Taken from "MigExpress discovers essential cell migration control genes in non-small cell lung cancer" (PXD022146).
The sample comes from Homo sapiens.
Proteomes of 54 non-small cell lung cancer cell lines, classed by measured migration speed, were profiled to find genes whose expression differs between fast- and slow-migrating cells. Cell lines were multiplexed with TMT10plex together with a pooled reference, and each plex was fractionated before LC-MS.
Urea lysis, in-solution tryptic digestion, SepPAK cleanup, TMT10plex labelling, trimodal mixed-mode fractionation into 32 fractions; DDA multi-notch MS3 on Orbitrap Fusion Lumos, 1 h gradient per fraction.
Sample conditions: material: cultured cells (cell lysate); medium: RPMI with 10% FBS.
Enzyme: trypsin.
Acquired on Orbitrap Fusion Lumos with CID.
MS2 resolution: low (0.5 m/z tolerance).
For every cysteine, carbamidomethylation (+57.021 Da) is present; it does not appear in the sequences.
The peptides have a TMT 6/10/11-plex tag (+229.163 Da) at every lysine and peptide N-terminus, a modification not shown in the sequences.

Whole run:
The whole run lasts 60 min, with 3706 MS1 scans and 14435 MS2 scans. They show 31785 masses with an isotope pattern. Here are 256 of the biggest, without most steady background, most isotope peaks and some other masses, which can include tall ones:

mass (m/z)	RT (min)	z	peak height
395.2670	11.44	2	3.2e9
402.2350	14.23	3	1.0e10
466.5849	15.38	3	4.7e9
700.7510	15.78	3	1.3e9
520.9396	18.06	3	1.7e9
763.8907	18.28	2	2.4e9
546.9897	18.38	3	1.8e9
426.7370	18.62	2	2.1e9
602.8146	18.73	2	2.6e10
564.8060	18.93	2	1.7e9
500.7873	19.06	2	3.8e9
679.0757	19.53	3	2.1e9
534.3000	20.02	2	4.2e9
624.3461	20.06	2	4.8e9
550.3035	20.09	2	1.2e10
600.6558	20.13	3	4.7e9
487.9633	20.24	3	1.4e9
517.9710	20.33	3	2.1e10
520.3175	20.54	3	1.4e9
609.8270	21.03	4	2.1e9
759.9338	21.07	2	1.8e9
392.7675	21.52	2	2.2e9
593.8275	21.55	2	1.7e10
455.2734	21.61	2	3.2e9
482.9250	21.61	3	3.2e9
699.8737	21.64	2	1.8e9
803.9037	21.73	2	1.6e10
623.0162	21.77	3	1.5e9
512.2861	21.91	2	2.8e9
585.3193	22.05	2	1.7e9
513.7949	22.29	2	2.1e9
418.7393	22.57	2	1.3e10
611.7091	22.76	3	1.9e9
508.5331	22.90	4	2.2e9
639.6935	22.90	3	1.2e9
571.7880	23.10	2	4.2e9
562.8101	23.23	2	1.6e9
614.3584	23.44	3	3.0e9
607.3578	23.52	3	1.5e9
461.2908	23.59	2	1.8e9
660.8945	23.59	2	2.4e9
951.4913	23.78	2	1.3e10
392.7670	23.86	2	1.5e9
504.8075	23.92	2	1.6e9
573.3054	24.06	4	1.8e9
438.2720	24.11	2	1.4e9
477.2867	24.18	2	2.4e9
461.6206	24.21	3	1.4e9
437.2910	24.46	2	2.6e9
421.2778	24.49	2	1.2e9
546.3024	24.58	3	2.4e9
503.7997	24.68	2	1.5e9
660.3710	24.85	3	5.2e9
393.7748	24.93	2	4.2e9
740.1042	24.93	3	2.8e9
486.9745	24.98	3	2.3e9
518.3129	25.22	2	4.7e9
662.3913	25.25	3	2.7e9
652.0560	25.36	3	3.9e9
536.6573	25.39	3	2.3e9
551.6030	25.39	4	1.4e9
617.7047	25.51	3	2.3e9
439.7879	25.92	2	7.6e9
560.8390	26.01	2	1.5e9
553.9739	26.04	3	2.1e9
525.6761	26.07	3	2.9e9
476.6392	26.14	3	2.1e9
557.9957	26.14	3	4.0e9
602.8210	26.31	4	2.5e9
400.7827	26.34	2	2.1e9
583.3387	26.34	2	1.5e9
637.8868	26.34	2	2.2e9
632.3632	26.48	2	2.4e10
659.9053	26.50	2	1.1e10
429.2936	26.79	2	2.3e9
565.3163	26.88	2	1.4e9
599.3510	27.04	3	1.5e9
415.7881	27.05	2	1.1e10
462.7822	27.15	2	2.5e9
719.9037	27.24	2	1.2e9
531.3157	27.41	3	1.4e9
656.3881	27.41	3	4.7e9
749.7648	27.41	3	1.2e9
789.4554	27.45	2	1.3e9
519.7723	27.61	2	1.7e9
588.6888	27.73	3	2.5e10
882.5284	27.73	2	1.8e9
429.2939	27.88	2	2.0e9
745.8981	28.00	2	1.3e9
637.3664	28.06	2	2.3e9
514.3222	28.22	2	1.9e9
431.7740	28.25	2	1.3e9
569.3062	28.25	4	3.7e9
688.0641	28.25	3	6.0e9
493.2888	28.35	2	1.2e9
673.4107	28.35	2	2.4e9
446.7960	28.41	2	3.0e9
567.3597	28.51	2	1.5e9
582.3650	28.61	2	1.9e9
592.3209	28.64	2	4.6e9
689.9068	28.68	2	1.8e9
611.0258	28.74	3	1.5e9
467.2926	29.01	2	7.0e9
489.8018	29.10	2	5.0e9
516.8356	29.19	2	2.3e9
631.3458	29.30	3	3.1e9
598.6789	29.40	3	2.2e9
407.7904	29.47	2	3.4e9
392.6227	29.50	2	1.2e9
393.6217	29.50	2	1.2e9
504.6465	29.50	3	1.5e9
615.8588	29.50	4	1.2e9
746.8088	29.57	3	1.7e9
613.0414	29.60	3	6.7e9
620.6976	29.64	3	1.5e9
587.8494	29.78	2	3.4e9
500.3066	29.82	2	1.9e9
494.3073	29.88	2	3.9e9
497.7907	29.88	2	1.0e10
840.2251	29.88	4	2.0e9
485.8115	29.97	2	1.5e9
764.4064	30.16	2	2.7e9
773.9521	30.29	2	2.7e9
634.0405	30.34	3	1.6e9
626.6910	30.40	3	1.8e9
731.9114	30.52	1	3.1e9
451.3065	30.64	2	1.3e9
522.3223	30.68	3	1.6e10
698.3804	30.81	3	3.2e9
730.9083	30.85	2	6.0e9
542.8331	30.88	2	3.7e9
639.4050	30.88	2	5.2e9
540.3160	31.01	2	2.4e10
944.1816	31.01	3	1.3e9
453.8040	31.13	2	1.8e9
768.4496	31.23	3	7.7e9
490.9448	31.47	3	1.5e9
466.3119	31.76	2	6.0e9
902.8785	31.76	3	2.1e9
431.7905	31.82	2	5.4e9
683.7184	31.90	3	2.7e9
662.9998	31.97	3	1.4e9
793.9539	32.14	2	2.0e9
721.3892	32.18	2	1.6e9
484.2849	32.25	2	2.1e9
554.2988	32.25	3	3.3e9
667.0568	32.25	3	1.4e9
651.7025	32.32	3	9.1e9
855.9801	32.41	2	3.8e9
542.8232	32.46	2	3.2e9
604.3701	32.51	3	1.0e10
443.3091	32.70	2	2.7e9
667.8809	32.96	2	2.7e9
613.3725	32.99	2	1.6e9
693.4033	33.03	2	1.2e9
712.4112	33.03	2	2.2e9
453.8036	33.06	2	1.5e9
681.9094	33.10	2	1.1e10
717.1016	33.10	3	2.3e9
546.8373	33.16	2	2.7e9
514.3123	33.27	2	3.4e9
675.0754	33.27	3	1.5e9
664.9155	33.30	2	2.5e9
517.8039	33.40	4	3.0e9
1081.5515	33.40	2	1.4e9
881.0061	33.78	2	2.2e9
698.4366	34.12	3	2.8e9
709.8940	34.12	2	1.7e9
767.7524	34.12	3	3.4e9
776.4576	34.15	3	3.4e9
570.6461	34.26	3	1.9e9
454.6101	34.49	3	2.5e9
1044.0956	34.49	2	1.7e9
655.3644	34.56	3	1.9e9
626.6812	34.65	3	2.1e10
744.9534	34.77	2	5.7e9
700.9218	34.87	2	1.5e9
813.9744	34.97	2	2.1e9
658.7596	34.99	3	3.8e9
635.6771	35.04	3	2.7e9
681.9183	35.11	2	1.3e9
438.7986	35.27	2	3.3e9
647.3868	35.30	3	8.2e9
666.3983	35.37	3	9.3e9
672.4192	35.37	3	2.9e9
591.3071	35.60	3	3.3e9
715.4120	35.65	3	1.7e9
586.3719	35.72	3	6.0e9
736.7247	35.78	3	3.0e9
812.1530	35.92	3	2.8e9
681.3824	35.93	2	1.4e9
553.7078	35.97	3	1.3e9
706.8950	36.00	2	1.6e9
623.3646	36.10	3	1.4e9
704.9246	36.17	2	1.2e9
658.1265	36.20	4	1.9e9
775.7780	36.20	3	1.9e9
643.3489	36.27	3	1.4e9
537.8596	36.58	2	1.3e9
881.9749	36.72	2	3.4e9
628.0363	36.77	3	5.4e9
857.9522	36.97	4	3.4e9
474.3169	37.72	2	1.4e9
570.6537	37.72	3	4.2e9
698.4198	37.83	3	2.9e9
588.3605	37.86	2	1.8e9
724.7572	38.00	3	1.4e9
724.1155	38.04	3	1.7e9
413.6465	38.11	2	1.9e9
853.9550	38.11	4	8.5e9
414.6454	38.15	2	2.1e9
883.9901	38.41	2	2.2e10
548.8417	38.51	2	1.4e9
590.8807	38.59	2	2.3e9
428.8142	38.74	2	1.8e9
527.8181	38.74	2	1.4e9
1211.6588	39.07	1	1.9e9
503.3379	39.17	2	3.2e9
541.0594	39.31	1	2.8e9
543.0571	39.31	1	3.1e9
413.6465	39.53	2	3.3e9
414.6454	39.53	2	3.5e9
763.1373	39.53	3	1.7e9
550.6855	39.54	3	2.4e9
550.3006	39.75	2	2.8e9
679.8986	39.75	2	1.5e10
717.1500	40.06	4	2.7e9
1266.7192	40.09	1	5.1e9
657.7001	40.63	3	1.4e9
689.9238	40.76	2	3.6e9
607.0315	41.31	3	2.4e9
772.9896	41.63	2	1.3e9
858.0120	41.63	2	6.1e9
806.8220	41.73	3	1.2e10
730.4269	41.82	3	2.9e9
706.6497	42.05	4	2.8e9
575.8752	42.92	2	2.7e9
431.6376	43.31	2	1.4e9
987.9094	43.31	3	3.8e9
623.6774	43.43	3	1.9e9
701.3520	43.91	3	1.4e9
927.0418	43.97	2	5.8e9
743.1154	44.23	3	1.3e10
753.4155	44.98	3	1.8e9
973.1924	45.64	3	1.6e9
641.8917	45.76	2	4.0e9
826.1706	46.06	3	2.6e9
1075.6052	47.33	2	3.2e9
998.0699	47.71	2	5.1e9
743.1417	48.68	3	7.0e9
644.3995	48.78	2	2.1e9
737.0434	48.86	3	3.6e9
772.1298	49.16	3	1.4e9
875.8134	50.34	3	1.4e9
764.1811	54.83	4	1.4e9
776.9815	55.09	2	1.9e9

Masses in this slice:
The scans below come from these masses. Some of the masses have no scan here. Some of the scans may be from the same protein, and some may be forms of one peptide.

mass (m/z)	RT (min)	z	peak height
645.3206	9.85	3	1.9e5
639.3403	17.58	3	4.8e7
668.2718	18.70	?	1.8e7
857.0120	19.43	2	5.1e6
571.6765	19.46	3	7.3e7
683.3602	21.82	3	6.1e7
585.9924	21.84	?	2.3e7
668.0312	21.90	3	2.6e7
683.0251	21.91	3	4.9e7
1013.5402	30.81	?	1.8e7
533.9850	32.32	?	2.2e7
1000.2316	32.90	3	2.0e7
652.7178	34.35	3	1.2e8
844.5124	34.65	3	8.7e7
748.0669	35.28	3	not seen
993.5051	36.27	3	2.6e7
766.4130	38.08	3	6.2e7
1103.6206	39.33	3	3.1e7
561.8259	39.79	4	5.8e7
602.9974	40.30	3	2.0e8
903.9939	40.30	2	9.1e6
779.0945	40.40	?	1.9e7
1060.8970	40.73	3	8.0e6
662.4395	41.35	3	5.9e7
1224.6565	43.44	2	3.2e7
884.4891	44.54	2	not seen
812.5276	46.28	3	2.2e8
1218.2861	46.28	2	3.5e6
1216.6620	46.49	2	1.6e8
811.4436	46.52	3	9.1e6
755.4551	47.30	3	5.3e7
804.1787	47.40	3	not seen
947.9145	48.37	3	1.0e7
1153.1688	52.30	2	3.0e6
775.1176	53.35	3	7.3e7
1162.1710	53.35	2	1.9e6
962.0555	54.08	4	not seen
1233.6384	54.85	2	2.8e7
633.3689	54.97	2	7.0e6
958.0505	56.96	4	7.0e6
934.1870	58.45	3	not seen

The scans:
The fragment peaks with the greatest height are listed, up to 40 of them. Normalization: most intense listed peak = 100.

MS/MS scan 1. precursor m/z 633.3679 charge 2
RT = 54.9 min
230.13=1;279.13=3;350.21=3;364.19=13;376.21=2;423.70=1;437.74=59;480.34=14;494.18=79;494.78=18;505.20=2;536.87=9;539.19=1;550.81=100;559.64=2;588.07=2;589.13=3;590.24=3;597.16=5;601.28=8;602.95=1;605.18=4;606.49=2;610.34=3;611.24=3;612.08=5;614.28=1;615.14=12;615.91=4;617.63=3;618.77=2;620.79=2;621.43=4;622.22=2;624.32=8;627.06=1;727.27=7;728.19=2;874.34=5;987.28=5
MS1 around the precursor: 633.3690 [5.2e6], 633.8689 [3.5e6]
Ranked matches: not identified

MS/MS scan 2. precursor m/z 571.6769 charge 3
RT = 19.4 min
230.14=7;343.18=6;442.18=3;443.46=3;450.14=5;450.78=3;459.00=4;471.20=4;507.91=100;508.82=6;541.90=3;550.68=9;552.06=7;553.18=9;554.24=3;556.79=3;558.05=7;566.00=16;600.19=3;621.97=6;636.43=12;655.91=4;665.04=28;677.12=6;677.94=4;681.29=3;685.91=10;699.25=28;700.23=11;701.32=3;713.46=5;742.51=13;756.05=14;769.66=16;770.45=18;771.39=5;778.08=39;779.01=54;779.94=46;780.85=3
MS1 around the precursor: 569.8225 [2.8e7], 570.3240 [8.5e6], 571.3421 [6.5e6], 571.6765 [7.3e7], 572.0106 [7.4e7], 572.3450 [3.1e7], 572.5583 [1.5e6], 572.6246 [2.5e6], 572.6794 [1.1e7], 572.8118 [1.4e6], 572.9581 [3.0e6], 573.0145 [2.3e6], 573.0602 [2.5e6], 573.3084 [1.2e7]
Ranked matches:
1) LQAKDEQGPIR (99%)
Peak assignments: 507.91: b5++; 699.25: y6; 665.04: b8++; 566.00: prec-H2O+++; 636.43: b7++; 700.23: y6 iso1; 685.91: y10++; 621.97: y9++; 343.18: b1; 713.46: b9++; 471.20: b2; 443.46: a2; 442.18: y4

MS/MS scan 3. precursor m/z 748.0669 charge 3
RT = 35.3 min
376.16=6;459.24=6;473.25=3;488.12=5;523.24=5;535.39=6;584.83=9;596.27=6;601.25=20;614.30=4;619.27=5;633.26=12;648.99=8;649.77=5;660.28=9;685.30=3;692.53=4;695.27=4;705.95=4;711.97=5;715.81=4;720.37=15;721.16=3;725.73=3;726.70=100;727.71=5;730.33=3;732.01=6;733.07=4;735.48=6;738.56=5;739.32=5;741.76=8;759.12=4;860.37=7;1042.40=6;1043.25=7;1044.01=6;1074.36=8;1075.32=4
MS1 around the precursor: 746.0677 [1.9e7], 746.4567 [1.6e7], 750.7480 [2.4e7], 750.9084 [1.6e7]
Ranked matches:
1) GLTIACNDYFVVHM[Oxidation]K (99%)
Peak assignments: 633.26: y8-H2O++; 660.28: y3; 584.83: y7++; 1074.36: b8; 860.37: b13++; 376.16: y1; 596.27: b4-H2O; 523.24: y2; 619.27: b9++; 614.30: b4; 1075.32: b8 iso1; 473.25: a3; 685.30: b5

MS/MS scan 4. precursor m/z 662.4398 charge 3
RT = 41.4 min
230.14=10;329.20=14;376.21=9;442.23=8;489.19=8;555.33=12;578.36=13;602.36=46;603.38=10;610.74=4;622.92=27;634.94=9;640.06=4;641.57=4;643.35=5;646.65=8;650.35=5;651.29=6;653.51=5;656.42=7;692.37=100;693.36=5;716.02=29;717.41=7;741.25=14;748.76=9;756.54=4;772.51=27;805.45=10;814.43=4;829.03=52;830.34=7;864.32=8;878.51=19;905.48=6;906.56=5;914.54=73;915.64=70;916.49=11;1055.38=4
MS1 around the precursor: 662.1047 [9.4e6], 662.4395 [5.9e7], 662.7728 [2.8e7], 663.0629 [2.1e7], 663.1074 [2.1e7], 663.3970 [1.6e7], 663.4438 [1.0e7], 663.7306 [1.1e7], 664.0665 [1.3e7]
Ranked matches:
1) VILGEGKLDILK (99%)
Peak assignments: 692.37: b9++; 829.03: y11++; 602.36: y3; 716.02: y9++; 772.51: y10++; 622.92: y7++; 329.20: b1; 578.36: b7++; 555.33: b3; 603.38: y3 iso1; 805.45: b11++; 634.94: b8++; 376.21: y1; 748.76: b10++; 489.19: y2; 442.23: b2; 717.41: y4; 656.42: prec-H2O+++; 830.34: y5

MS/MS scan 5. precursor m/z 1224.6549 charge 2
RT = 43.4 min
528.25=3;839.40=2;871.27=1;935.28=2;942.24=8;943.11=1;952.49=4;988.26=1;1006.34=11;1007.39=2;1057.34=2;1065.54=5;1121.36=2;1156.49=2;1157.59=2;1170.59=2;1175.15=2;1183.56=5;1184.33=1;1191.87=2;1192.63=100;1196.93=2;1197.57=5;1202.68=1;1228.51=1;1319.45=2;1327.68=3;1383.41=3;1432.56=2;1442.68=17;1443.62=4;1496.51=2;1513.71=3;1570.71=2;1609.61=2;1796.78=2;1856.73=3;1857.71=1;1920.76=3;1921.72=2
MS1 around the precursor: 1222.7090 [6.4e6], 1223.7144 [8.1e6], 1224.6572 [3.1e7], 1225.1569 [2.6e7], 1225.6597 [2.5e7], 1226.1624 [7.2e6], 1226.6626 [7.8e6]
Ranked matches:
1) IGQPTLLLYVDAGPETM[Oxidation]TQR (99%)
Peak assignments: 1442.68: b11; 1006.34: y9; 1065.54: b8; 952.49: b7; 1443.62: b11 iso1; 528.25: b3; 1920.76: y17; 1327.68: b10; 1383.41: y12; 1513.71: b12; 1121.36: y10; 1496.51: y13; 1007.39: y9 iso1; 839.40: b6; 935.28: y8; 1921.72: y17 iso1

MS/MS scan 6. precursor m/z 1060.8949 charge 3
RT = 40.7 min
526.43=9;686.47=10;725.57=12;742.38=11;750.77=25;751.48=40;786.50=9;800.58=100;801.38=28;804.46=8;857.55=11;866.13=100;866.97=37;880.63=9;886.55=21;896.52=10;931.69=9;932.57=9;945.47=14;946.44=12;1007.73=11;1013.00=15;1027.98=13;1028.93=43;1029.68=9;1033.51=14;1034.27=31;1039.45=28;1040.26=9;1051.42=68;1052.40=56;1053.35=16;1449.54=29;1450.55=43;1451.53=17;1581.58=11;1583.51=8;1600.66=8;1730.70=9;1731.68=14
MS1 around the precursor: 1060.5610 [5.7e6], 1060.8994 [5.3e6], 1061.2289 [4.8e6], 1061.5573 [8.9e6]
Ranked matches:
1) MKLNPQNSEVMPWDPPYYSGVIR selected as M+1 (90%)
Peak assignments: 800.58: b10++; 866.13: b11++; 1051.42: y9; 1052.40: y9 iso1; 1449.54: y12; 750.77: b9++; 945.47: b4; 1033.51: y9-H2O; 725.57: y12++; 1007.73: b13++; 686.47: b8++; 1730.70: b11; 526.43: y9++

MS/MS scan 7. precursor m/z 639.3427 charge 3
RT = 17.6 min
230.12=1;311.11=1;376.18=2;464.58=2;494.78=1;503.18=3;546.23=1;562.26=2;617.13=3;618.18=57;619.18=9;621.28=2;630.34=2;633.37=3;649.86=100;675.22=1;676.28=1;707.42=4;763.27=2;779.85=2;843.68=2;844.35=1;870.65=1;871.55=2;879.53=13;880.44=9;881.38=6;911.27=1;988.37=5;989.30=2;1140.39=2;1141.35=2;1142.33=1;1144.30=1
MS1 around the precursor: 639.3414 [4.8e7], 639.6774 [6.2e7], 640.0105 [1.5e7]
Ranked matches:
1) GSEDGPRPQSNWK (99%)
Peak assignments: 649.86: y9++; 618.18: b4; 619.18: b4 iso1; 988.37: y6; 707.42: y10++; 503.18: b3; 633.37: prec-H2O+++; 464.58: b7++; 621.28: y8++; 376.18: y1; 562.26: y2; 989.30: y6 iso1; 676.28: y3; 675.22: b5

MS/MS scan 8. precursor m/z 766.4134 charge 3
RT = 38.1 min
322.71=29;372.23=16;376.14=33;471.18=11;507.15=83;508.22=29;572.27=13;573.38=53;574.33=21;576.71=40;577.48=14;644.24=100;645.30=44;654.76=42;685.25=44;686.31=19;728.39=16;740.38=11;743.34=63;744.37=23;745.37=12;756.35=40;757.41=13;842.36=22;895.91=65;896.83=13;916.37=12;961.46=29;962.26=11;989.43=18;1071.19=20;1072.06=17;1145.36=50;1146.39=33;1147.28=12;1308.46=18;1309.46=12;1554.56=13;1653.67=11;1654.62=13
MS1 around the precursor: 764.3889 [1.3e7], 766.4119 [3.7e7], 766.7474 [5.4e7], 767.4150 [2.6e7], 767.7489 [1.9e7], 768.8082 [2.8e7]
Ranked matches:
1) AGLTIACNDYFVVHMK (99%)
Peak assignments: 644.24: y3; 507.15: y2; 895.91: b14++; 743.34: y4; 573.38: b9++; 1145.36: b9; 645.30: y3 iso1; 685.25: b5; 654.76: b10++; 756.35: b6; 576.71: y7++; 376.14: y1; 1146.39: b9 iso1; 322.71: y3++; 508.22: y2 iso1; 961.46: b15++ or y14-H2O++; 744.37: y4 iso1; 842.36: y5; 686.31: b5 iso1; 1308.46: b10; 989.43: y6; 372.23: y4++; 728.39: b11++ or a6; 757.41: b6 iso1; 1654.62: b13 iso1; 1554.56: b12; 572.27: b4; 916.37: b7; 1309.46: b10 iso1; 471.18: b3; 1653.67: b13

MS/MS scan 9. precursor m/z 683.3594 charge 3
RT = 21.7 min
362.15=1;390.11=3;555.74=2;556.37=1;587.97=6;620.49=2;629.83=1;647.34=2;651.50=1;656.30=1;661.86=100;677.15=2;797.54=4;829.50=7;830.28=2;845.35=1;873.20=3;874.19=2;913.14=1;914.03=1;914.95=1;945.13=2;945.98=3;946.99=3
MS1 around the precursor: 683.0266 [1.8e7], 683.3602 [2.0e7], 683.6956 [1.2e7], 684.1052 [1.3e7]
Ranked matches:
1) CPCPEPLRGVM[Oxidation]EK selected as M+1 (65%)
Peak assignments: 829.50: y12++; 587.97: y8++; 873.20: b5; 390.11: b1; 874.19: b5 iso1

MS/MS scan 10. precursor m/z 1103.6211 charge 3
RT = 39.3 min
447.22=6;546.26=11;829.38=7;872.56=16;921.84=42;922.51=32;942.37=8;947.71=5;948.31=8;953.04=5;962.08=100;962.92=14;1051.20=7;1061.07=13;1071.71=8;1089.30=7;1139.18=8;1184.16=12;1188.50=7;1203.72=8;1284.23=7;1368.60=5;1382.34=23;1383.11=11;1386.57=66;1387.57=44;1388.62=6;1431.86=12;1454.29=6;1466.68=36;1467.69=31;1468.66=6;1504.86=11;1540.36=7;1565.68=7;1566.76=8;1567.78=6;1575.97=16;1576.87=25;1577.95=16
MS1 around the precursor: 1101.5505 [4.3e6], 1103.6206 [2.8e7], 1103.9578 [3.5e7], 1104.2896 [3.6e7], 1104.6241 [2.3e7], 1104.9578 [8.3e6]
Ranked matches:
1) ATGSPVSIFVYDVKPGAEEQTQVAK (99%)
Peak assignments: 962.08: b14++; 1386.57: y11; 1387.57: y11 iso1; 1466.68: b12; 922.51: y13++; 1467.69: b12 iso1; 1382.34: y21++ or b22++; 872.56: y12++; 1061.07: y15++; 1184.16: y17++; 1431.86: b23++; 546.26: y3 or b4; 1504.86: y24++; 1139.18: b18++; 942.37: b8; 1566.76: b13 iso1; 1203.72: b19++; 829.38: b7; 1089.30: b9; 1565.68: b13; 1284.23: y19++; 1188.50: b10; 1454.29: y23++; 447.22: y2; 1368.60: y11-H2O; 953.04: b14-H2O++

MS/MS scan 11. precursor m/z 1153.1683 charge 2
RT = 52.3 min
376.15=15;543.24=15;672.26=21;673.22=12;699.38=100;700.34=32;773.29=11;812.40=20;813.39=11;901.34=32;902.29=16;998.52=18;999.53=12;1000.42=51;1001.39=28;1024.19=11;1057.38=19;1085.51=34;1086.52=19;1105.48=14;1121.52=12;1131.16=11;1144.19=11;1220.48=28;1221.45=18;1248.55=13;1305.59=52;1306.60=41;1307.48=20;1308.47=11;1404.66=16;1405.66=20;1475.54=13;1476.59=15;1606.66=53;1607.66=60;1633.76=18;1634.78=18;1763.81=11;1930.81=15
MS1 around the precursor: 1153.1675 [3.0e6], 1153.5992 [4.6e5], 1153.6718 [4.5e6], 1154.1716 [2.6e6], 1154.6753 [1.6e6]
Ranked matches:
1) DVVETQVGYSWLPLLK (99%)
Peak assignments: 699.38: y4; 1607.66: b12 iso1; 1606.66: b12; 1305.59: y9; 1000.42: b7; 1306.60: y9 iso1; 1085.51: y7; 700.34: y4 iso1; 901.34: b6; 1220.48: b9; 1001.39: b7 iso1; 672.26: b4; 812.40: y5; 1057.38: b8; 1086.52: y7 iso1; 1634.78: y12 iso1; 998.52: y6; 1221.45: b9 iso1; 1633.76: y12; 902.29: b6 iso1; 1404.66: y10; 1476.59: b11-NH3; 543.24: b3; 376.15: y1; 1248.55: y8; 1475.54: b11-H2O; 673.22: b4 iso1; 999.53: y6 iso1; 773.29: b5; 813.39: y5 iso1; 1144.19: prec-H2O++

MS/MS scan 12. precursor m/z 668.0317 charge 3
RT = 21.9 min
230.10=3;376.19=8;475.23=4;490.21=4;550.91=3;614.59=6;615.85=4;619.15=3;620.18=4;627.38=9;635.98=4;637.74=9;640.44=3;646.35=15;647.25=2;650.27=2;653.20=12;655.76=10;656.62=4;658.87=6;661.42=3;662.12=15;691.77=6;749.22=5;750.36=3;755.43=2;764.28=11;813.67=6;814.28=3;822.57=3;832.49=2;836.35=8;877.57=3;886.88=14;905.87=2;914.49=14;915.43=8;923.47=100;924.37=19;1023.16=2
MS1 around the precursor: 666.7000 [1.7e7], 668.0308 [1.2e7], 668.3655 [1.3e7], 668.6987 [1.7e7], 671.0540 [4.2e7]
Ranked matches:
1) TCEECNFKVK (99%)
Peak assignments: 662.12: prec-H2O+++; 764.28: b8++; 627.38: y6++; 836.35: y9++; 376.19: y1; 691.77: y7++; 749.22: b4; 475.23: y2; 490.21: y4++; 620.18: b3; 750.36: b4 iso1; 832.49: y3; 1023.16: b6

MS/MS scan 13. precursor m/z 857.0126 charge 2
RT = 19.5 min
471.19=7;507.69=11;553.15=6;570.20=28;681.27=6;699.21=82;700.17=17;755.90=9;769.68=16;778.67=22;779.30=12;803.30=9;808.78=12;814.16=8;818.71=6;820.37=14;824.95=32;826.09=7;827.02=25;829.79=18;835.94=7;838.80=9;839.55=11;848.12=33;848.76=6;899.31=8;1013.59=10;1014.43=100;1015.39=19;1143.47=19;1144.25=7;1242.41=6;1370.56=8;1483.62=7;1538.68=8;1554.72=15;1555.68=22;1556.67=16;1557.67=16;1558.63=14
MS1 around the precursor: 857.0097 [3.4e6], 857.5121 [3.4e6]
The same neutral mass as scan 2, in a different charge state and at about the same time. Recurring here: scan 2's b2, b5++ and y6.
Ranked matches:
1) LQAKDEQGPIR (99%)
Peak assignments: 1014.43: b5; 699.21: y6; 848.12: prec-H2O++; 570.20: y5; 1143.47: b6; 1015.39: b5 iso1; 700.17: y6 iso1; 507.69: b5++; 1538.68: b10; 814.16: y7; 899.31: b4; 1370.56: y10; 471.19: b2; 681.27: y6-H2O; 553.15: y5-NH3; 1242.41: y9

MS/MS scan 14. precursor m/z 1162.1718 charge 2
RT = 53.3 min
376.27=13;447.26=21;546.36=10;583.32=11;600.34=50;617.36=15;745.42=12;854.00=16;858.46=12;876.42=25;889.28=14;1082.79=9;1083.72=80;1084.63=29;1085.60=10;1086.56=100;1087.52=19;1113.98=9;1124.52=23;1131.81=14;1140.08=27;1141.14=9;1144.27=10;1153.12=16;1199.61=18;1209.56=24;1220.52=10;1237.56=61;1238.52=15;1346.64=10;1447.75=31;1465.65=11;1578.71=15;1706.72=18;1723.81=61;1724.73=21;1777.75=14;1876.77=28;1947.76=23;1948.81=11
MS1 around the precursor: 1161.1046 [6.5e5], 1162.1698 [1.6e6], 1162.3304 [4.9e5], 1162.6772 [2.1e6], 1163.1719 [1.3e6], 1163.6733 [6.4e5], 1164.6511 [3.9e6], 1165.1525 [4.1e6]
Ranked matches:
1) RVDFETFLPMLQAVAK (99%)
Peak assignments: 1086.56: y8; 1723.81: y13; 1237.56: b8; 600.34: b3 or y9++; 1447.75: y11; 1876.77: b14; 876.42: b5; 1209.56: a8; 1124.52: b7; 447.26: y2; 1724.73: y13 iso1; 1087.52: y8 iso1; 1199.61: y9; 1706.72: b12; 1153.12: prec-H2O++; 1578.71: b11; 1238.52: b8 iso1; 617.36: y4; 889.28: b13++; 1777.75: b13; 376.27: y1; 745.42: y5; 858.46: y6; 1465.65: b10; 583.32: b3-NH3; 546.36: y3; 1220.52: b8-NH3; 1346.64: y10

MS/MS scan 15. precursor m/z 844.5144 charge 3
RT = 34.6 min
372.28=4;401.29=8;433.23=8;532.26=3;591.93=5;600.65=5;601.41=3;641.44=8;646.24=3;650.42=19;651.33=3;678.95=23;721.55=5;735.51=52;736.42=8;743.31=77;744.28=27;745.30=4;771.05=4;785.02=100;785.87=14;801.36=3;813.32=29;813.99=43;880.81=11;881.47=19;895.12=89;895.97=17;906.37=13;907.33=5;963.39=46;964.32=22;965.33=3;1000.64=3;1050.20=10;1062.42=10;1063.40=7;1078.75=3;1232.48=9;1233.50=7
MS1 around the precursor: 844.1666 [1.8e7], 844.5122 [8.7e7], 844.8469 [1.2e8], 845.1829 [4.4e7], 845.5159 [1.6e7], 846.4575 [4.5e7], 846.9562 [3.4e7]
Ranked matches:
1) VKDGQLTVGLVGYPNVGK (99%)
Peak assignments: 785.02: b11++; 895.12: b13++; 743.31: y5; 735.51: b10++; 963.39: y7; 813.99: b12++; 744.28: y5 iso1; 678.95: b9++; 964.32: y7 iso1; 650.42: b8++; 906.37: y6; 1062.42: y8; 1050.20: b16++; 1232.48: y10; 433.23: y2; 641.44: b8-H2O++; 401.29: b3++; 1063.40: y8 iso1; 1233.50: y10 iso1; 600.65: b7++; 907.33: y6 iso1; 372.28: y5++; 532.26: y3; 1000.64: b15++; 646.24: y4; 1078.75: b17++; 801.36: b3

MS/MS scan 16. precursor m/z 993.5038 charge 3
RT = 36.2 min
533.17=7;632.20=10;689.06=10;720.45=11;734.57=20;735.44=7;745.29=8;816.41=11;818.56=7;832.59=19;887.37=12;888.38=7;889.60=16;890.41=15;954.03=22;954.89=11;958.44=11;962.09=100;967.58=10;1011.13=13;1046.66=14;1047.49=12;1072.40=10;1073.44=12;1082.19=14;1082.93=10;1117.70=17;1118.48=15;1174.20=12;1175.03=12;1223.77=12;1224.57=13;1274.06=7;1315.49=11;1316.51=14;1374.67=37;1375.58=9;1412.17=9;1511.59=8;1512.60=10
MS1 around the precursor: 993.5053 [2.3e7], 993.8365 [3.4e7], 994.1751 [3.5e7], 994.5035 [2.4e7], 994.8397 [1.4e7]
Ranked matches:
1) TVRPFSMVCCPVNENAAALVVSDGR (99%)
Peak assignments: 1374.67: b23++; 954.03: b14++; 734.57: b10++; 832.59: b12++; 1117.70: b18++; 889.60: b13++; 1082.19: b17++; 1046.66: b16++; 1316.51: b22++; 1011.13: b15++; 887.37: y9; 1174.20: b19++; 1073.44: b17-NH3++ or b17-H2O++; 1223.77: b20++; 816.41: y8; 1315.49: y13; 958.44: y10; 632.20: y6; 1072.40: y11; 745.29: y7; 1511.59: y15; 533.17: y5; 888.38: y9 iso1

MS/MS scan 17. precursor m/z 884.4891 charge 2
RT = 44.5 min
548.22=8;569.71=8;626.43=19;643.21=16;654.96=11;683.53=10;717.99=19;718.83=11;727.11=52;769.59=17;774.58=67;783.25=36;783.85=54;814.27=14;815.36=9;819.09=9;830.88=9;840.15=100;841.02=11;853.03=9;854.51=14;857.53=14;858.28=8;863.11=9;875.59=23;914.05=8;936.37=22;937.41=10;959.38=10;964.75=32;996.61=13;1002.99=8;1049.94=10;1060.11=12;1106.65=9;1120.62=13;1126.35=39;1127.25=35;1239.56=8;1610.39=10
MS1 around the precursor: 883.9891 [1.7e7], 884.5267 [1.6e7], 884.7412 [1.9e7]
Ranked matches: not identified

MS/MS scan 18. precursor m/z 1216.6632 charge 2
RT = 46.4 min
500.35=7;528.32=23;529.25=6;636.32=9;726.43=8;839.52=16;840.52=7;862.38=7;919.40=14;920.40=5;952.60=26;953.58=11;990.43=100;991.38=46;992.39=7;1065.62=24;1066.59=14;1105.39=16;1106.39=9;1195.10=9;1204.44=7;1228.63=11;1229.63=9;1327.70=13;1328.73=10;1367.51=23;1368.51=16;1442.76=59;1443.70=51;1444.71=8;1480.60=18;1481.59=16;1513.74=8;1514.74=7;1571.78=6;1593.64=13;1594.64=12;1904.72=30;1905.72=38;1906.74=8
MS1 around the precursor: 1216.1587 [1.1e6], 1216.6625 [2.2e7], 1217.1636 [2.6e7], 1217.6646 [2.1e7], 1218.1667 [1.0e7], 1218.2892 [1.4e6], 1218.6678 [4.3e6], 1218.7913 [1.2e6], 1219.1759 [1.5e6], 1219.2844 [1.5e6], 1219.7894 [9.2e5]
Against scan 5, the neutral mass is about 15.98 Da lighter. Shared peaks include that scan's b3, b6, b7, b8, b10, b11 and b12. Shifted by that mass: that scan's y8 to 919.40, y9 to 990.43, y10 to 1105.39, y12 to 1367.51, y13 to 1480.60.
Ranked matches:
1) IGQPTLLLYVDAGPETMTQR (99%)
Peak assignments: 990.43: y9; 1442.76: b11; 1443.70: b11 iso1; 991.38: y9 iso1; 1905.72: y17 iso1; 1904.72: y17; 952.60: b7; 1065.62: b8; 528.32: b3; 1367.51: y12; 1480.60: y13; 1105.39: y10; 1368.51: y12 iso1; 839.52: b6; 1481.59: y13 iso1; 919.40: y8; 1066.59: b8 iso1; 1593.64: y14; 1327.70: b10; 1594.64: y14 iso1; 953.58: b7 iso1; 1228.63: b9; 1328.73: b10 iso1; 1106.39: y10 iso1; 636.32: y5; 1229.63: b9 iso1; 1513.74: b12; 726.43: b5; 1514.74: b12 iso1; 500.35: a3; 840.52: b6 iso1; 1204.44: y11; 862.38: y7; 529.25: b3 iso1; 920.40: y8 iso1

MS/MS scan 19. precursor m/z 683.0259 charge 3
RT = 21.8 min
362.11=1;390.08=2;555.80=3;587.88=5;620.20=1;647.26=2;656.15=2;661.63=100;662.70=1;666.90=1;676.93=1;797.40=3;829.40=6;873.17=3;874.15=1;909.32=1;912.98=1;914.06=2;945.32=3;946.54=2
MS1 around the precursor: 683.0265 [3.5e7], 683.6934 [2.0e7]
Ranked matches:
1) CPCPEPLRGVM[Oxidation]EK (90%)
Peak assignments: 829.40: y12++; 587.88: y8++; 873.17: b5; 874.15: b5 iso1

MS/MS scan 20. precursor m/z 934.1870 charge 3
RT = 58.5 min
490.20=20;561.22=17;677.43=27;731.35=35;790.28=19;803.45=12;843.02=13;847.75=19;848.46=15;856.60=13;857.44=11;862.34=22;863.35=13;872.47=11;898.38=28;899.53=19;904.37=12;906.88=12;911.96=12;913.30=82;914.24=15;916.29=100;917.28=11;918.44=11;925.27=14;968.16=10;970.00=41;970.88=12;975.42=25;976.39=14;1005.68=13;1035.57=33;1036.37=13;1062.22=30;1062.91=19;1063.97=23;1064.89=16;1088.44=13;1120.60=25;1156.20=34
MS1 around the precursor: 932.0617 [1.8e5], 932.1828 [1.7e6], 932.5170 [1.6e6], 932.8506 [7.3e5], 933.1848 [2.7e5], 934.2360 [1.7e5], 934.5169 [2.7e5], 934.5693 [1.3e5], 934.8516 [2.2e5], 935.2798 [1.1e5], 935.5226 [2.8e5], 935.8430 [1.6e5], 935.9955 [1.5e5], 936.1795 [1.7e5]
Ranked matches:
1) GEMAATPAGFAQLTHLLMGLAGGK (90%)
Peak assignments: 913.30: b16++; 970.00: b17++; 731.35: y6; 1156.20: b21++; 1035.57: b18++; 975.42: y8; 1120.60: b20++; 1063.97: b19++; 862.34: y7; 490.20: y3; 790.28: b6; 561.22: y4; 976.39: y8 iso1; 863.35: y7 iso1; 1088.44: y9; 904.37: b16-H2O++

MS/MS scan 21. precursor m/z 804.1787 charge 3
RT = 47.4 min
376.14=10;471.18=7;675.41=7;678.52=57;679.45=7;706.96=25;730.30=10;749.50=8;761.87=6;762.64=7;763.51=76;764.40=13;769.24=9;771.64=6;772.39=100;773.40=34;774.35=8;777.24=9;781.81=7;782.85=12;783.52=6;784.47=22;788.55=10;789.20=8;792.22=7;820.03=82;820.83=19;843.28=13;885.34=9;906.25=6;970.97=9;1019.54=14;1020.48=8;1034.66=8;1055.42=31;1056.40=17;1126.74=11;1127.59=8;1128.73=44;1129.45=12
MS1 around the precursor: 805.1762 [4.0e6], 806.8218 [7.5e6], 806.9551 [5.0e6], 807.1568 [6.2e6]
Ranked matches:
1) IQQMLPDKLIPSLVK (99%)
Peak assignments: 772.39: y5; 820.03: b10++; 763.51: b9++; 678.52: y8++; 773.40: y5 iso1; 1055.42: b7; 706.96: b8++; 784.47: y10++; 1056.40: b7 iso1; 843.28: b5; 730.30: b4; 376.14: y1; 970.97: y13++; 885.34: y6; 1034.66: y14++; 471.18: b2; 675.41: y4

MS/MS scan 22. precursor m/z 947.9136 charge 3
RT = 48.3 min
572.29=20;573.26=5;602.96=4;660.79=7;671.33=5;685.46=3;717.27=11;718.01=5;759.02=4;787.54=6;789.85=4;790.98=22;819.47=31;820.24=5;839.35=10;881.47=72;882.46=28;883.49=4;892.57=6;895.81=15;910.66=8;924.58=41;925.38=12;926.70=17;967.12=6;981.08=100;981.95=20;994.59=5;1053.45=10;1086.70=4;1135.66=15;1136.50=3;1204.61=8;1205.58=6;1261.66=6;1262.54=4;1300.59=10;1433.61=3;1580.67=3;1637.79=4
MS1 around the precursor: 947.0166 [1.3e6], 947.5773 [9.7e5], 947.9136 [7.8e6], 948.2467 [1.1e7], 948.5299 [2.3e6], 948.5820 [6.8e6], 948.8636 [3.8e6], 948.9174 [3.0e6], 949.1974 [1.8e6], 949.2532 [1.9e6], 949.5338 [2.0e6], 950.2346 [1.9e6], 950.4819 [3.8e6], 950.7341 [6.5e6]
Ranked matches:
1) TKVM[Oxidation]QEEIFGPILPIVPVK (99%)
Peak assignments: 981.08: b13++; 881.47: y6; 924.58: b12++; 819.47: b10++; 882.46: y6 iso1; 790.98: b9++; 572.29: y3; 1135.66: b16++; 717.27: b8++; 1204.61: y9; 660.79: b7++; 1261.66: y10; 1205.58: y9 iso1; 787.54: b3; 573.26: y3 iso1; 994.59: y7; 1637.79: b10; 602.96: y9++; 1262.54: y10 iso1; 1580.67: b9; 1433.61: b8

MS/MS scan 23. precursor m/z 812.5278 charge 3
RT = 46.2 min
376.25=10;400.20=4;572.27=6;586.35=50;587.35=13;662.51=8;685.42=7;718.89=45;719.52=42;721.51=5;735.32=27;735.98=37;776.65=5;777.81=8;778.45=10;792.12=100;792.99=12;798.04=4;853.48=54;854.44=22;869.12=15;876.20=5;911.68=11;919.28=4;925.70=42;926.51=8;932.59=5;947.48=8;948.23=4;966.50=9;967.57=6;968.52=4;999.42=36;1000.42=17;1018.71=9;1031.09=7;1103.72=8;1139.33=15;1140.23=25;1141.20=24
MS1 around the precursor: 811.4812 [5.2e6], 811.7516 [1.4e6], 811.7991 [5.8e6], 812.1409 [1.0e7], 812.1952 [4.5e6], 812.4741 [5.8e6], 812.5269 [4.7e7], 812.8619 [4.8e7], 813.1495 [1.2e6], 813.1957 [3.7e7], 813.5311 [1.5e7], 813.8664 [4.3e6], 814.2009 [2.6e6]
Ranked matches:
1) GITALQADIKLPGIPIK (99%)
Peak assignments: 792.12: b11++; 853.48: y6; 586.35: y3; 718.89: y9++; 925.70: b14++; 999.42: b8; 735.32: b10++; 854.44: y6 iso1; 1000.42: b8 iso1; 869.12: b13++; 587.35: y3 iso1; 376.25: y1; 966.50: y7; 1018.71: y15++; 662.51: y8++; 685.42: b5; 1031.09: b16++; 572.27: b4; 967.57: y7 iso1; 776.65: y10++; 876.20: y12++; 932.59: y13++; 400.20: b2

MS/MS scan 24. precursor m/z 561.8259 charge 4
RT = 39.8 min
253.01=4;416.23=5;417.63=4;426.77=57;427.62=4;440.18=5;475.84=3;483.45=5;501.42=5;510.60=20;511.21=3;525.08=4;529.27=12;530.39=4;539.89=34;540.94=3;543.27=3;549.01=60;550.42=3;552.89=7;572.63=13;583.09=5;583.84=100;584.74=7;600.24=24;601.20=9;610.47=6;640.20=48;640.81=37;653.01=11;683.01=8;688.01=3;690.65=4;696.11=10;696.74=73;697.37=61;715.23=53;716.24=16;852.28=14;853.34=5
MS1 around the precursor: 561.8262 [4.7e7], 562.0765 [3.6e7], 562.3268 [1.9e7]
Ranked matches:
1) YKEATDLLHDALQIR (99%)
Peak assignments: 583.84: b6++; 696.74: b8++; 549.01: b10+++; 426.77: y7++; 715.23: y6; 640.20: b7++; 539.89: y9++; 600.24: y5; 510.60: b9+++; 716.24: y6 iso1; 852.28: y7; 572.63: b11+++; 529.27: y4; 653.01: b13+++; 601.20: y5 iso1; 440.18: b3++; 853.34: y7 iso1; 416.23: y3; 530.39: y4 iso1; 475.84: b4++; 511.21: y4-H2O

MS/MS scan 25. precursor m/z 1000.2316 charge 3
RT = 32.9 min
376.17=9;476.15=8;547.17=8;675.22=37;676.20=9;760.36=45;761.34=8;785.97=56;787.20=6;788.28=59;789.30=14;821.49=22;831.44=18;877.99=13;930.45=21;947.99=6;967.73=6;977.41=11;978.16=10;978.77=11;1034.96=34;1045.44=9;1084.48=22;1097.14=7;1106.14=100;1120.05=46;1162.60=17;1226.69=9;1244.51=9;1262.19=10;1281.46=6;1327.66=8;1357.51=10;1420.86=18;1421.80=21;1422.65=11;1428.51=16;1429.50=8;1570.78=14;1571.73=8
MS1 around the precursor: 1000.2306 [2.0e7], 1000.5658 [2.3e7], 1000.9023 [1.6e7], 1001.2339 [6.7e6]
Ranked matches:
1) DMAQLPETEIAPAKDVAPSTVK (99%)
Peak assignments: 1106.14: y17++; 788.28: b5; 785.97: y11++; 1120.05: b17++; 760.36: y5; 675.22: b4; 1034.96: b15++; 821.49: y12++; 1084.48: b16++; 930.45: y7; 831.44: y6; 1162.60: y18++; 1428.51: b11; 1570.78: y11; 789.30: b5 iso1; 877.99: y13++; 977.41: b14++; 1262.19: y20++; 1357.51: b10; 1226.69: y19++; 676.20: b4 iso1; 1244.51: b9; 1045.44: y8; 376.17: y1; 1327.66: y21++; 547.17: b3; 761.34: y5 iso1; 476.15: b2; 1571.73: y11 iso1; 1429.50: b11 iso1; 1097.14: y17-H2O++

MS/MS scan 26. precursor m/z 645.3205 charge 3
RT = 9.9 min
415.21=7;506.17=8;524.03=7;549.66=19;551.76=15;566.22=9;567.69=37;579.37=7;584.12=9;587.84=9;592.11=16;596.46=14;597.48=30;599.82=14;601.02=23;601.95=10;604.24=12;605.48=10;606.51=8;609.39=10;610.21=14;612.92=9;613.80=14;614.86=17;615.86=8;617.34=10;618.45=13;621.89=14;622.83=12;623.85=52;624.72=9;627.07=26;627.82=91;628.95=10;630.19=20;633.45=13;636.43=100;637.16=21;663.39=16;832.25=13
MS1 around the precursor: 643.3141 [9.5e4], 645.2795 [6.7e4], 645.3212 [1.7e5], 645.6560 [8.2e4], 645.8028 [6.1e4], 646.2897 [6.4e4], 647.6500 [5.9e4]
Ranked matches:
1) TTGPPSGQM[Oxidation]PDNPPHR (60%)
Peak assignments: 551.76: b9++; 832.25: y7; 506.17: y4; 415.21: b2-NH3

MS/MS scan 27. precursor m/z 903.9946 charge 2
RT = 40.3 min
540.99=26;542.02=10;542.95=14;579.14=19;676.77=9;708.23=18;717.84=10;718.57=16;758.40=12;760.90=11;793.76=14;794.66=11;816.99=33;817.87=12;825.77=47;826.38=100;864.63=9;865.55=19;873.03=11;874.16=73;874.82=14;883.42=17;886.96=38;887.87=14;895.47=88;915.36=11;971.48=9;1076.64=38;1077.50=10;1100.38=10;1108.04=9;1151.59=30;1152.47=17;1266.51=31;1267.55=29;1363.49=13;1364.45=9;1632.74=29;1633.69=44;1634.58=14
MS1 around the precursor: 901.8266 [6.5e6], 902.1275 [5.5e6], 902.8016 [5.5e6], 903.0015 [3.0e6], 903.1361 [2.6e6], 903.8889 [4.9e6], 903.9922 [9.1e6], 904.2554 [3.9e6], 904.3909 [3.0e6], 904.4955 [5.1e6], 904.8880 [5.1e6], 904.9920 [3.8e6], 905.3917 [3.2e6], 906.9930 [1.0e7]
Ranked matches:
1) GYEEWLLNEIRR (90%)
Peak assignments: 816.99: b11++; 1632.74: b11; 579.14: b3; 708.23: b4; 1363.49: b9; 760.90: y11++; 1364.45: b9 iso1

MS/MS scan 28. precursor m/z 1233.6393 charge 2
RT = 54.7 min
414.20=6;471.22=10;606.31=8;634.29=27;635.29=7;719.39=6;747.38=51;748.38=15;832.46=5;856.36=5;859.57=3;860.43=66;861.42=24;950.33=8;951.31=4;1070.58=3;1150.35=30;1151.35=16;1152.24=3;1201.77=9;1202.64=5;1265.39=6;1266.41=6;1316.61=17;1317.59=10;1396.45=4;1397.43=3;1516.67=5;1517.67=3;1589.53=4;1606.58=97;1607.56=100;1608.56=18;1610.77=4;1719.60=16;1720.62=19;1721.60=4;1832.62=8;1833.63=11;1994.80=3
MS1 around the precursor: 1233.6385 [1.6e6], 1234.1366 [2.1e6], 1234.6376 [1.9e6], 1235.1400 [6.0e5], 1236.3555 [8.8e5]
Ranked matches:
1) AIGYLIPLMDAEYANYYTR (99%)
Peak assignments: 1607.56: y13 iso1; 1606.58: y13; 860.43: b6; 747.38: b5; 1150.35: y9; 634.29: b4; 861.42: b6 iso1; 1720.62: y14 iso1; 1316.61: b10; 1719.60: y14; 1151.35: y9 iso1; 748.38: b5 iso1; 1833.63: y15 iso1; 1317.59: b10 iso1; 471.22: b3; 1201.77: b9; 950.33: y7; 606.31: a4; 1832.62: y15; 635.29: b4 iso1; 414.20: b2; 1265.39: y10; 719.39: a5; 1266.41: y10 iso1; 1202.64: b9 iso1; 832.46: a6; 1516.67: b12; 1589.53: y13-NH3; 1396.45: y11; 951.31: y7 iso1; 1517.67: b12 iso1; 1397.43: y11 iso1; 1070.58: b8

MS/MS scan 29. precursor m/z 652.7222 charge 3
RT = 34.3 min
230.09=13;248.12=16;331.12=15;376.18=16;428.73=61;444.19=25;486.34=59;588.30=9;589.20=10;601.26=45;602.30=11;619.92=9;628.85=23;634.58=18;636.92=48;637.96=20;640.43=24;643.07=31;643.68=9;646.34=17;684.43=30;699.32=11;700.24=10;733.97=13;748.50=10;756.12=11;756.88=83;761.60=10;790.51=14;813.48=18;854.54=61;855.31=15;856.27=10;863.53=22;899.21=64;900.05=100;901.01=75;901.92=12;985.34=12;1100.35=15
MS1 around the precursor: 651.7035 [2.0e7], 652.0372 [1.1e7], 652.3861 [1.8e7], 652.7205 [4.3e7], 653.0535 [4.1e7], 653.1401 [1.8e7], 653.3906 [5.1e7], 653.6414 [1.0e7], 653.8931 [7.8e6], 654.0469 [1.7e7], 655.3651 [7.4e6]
Ranked matches:
1) TIPW[Oxidation]LEDRVPQK (35%)
Peak assignments: 756.88: y10++; 428.73: y5++ or b5++; 486.34: y6++; 601.26: y3; 444.19: b2; 628.85: b8++; 813.48: y11++; 376.18: y1; 1100.35: b7 or y7; 331.12: b1; 985.34: b6; 602.30: y3 iso1; 699.32: y9-H2O++; 619.92: b8-H2O++

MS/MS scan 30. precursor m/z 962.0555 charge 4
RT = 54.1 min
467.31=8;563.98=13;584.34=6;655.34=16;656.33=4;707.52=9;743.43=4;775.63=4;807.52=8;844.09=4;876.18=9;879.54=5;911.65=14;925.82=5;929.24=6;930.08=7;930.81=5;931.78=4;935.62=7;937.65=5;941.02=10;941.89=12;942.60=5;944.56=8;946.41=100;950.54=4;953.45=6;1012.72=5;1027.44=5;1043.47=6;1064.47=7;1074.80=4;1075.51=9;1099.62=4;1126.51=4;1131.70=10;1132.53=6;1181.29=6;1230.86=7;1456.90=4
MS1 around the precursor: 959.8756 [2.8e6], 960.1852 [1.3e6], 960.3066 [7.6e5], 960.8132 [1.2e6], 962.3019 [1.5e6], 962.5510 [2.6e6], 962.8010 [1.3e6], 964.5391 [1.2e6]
Ranked matches:
1) LIQAPFQVTDAAVLNNVAHTFGLM[Oxidation]DTVKK (90%)
Peak assignments: 655.34: b4; 911.65: y12++; 563.98: b8++; 1131.70: y16++; 876.18: y11++; 707.52: b11++; 1075.51: y15++; 467.31: y4++; 807.52: y10++; 1064.47: y25+++; 1181.29: y17++; 584.34: b3; 1012.72: b17++; 1027.44: b7; 656.33: b4 iso1; 1126.51: b8

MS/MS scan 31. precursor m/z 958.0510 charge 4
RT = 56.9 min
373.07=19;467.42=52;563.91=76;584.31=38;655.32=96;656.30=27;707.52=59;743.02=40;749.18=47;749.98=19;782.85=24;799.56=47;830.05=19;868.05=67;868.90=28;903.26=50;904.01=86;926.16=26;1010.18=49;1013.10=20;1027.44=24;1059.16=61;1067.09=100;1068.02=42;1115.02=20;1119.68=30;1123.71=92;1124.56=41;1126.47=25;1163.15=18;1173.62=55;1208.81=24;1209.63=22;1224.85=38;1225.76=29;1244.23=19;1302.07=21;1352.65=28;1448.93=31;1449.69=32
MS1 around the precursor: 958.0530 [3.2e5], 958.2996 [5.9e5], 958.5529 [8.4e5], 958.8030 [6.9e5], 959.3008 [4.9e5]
Against scan 30, this peptide measures about 16.02 Da lighter. Recurring here: scan 30's b3, b4, b7, b8 and y4++. Moved by the same mass, divided by the ion's charge: scan 30's y10++ to 799.56, y15++ to 1067.09, y16++ to 1123.71, y17++ to 1173.62, y25+++ to 1059.16.
Ranked matches:
1) LIQAPFQVTDAAVLNNVAHTFGLMDTVKK (99%)
Peak assignments: 1067.09: y15++; 655.32: b4; 1123.71: y16++; 1059.16: y25+++; 1173.62: y17++; 467.42: y4++; 1010.18: y14++; 799.56: y10++; 749.18: y9++; 584.31: b3; 1448.93: b25++; 1352.65: y21++; 656.30: b4 iso1; 1126.47: b8; 1027.44: b7; 1208.81: y18++; 782.85: y17+++; 1302.07: y20++; 1115.02: y16-H2O++ or y16-NH3++; 830.05: y19+++; 1244.23: y19++; 1163.15: y28+++

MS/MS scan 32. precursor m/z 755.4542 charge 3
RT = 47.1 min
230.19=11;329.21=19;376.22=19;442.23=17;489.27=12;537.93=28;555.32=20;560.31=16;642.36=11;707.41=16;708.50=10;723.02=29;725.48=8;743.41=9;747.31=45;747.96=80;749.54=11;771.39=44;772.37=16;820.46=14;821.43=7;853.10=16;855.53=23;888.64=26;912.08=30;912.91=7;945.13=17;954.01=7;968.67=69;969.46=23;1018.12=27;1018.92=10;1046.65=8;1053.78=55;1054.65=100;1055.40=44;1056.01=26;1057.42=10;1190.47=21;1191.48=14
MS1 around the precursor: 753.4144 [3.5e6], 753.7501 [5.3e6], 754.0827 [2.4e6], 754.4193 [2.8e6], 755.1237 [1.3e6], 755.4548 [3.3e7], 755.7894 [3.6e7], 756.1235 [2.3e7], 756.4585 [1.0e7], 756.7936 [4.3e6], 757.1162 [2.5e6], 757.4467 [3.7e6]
Ranked matches:
1) VLLSEFRPSGELFAIK (99%)
Peak assignments: 968.67: y15++; 747.31: y11++; 771.39: b5; 912.08: y14++; 723.02: b11++; 537.93: b7++; 888.64: b14++; 855.53: y13++; 1190.47: y9; 555.32: b3; 376.22: y1; 329.21: b1; 442.23: b2; 945.13: b15++; 772.37: b5 iso1; 560.31: y3; 707.41: y4; 853.10: b13++; 820.46: y5; 1191.48: y9 iso1; 489.27: y2; 749.54: prec-H2O+++; 642.36: b4; 743.41: a5; 821.43: y5 iso1

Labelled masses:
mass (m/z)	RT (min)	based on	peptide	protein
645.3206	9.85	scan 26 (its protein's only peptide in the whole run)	TTGPPSGQM[Oxidation]PDNPPHR (uncertain)	CYB5D2, if the peptide is right (rests on one peptide)
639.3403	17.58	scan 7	GSEDGPRPQSNWK	KIAA1671
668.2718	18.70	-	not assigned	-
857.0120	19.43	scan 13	LQAKDEQGPIR	SCYL1
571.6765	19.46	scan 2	LQAKDEQGPIR	SCYL1
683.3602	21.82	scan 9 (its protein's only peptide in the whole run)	CPCPEPLRGVM[Oxidation]EK selected as M+1 (uncertain)	UBE2Z, if the peptide is right (rests on one peptide)
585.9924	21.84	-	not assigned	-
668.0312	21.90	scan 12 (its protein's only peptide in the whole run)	TCEECNFKVK	ITGB4 (rests on one peptide)
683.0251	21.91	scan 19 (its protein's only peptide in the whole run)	CPCPEPLRGVM[Oxidation]EK	UBE2Z (rests on one peptide)
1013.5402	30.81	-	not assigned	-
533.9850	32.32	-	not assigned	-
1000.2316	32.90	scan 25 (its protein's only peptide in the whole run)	DMAQLPETEIAPAKDVAPSTVK	MAP4 (rests on one peptide)
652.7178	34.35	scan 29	TIPW[Oxidation]LEDRVPQK (only a guess)	ACTN4, if the peptide is right
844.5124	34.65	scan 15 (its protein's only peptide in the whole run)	VKDGQLTVGLVGYPNVGK	LSG1 (rests on one peptide)
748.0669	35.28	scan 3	GLTIACNDYFVVHM[Oxidation]K	S100A10
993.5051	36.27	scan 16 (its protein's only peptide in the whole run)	TVRPFSMVCCPVNENAAALVVSDGR	WDR11 (rests on one peptide)
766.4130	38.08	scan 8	AGLTIACNDYFVVHMK	S100A10
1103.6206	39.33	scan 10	ATGSPVSIFVYDVKPGAEEQTQVAK	SCYL1
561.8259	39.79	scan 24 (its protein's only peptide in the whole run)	YKEATDLLHDALQIR	KLC3 (rests on one peptide)
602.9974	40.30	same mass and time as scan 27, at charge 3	GYEEWLLNEIRR	ACTN4 (or a close relative)
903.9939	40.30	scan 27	GYEEWLLNEIRR	ACTN4 (or a close relative)
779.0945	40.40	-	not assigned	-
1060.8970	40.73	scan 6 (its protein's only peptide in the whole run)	MKLNPQNSEVMPWDPPYYSGVIR selected as M+1	MIPEP (rests on one peptide)
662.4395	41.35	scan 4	VILGEGKLDILK	CASP8
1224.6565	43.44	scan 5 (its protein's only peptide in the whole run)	IGQPTLLLYVDAGPETM[Oxidation]TQR	AK1 (rests on one peptide)
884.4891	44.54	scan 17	not assigned	-
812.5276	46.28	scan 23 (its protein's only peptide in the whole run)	GITALQADIKLPGIPIK	PNPT1 (rests on one peptide)
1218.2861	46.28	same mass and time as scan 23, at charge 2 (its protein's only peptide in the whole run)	GITALQADIKLPGIPIK	PNPT1 (rests on one peptide)
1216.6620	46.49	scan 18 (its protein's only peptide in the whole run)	IGQPTLLLYVDAGPETMTQR	AK1 (rests on one peptide)
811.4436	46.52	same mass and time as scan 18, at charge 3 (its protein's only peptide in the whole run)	IGQPTLLLYVDAGPETMTQR	AK1 (rests on one peptide)
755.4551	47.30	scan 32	VLLSEFRPSGELFAIK	PKN1
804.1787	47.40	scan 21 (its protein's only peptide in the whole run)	IQQMLPDKLIPSLVK	RCOR2 (rests on one peptide)
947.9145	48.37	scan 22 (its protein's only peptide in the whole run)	TKVM[Oxidation]QEEIFGPILPIVPVK	ALDH3A2 (rests on one peptide)
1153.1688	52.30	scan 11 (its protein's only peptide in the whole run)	DVVETQVGYSWLPLLK	DOCK9 (rests on one peptide)
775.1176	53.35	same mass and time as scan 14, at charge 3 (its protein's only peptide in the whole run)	RVDFETFLPMLQAVAK	MYL6B (rests on one peptide)
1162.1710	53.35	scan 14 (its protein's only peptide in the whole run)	RVDFETFLPMLQAVAK	MYL6B (rests on one peptide)
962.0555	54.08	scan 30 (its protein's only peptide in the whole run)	LIQAPFQVTDAAVLNNVAHTFGLM[Oxidation]DTVKK	GMEB1 (rests on one peptide)
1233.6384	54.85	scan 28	AIGYLIPLMDAEYANYYTR	SF3B1
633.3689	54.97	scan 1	not assigned	-
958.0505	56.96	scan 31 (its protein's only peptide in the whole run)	LIQAPFQVTDAAVLNNVAHTFGLMDTVKK	GMEB1 (rests on one peptide)
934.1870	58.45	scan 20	GEMAATPAGFAQLTHLLMGLAGGK	HDAC6

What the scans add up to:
- Scans 2, 10 and 13: 2 peptides of N-terminal kinase-like protein (SCYL1, Q96KG9). These scans cover residues 38-62 and 435-445 of its 808 residues.
- Scans 3 and 8: 2 peptides of Protein S100-A10 (S100A10, P60903). These scans cover residues 77-92 of its 97 residues.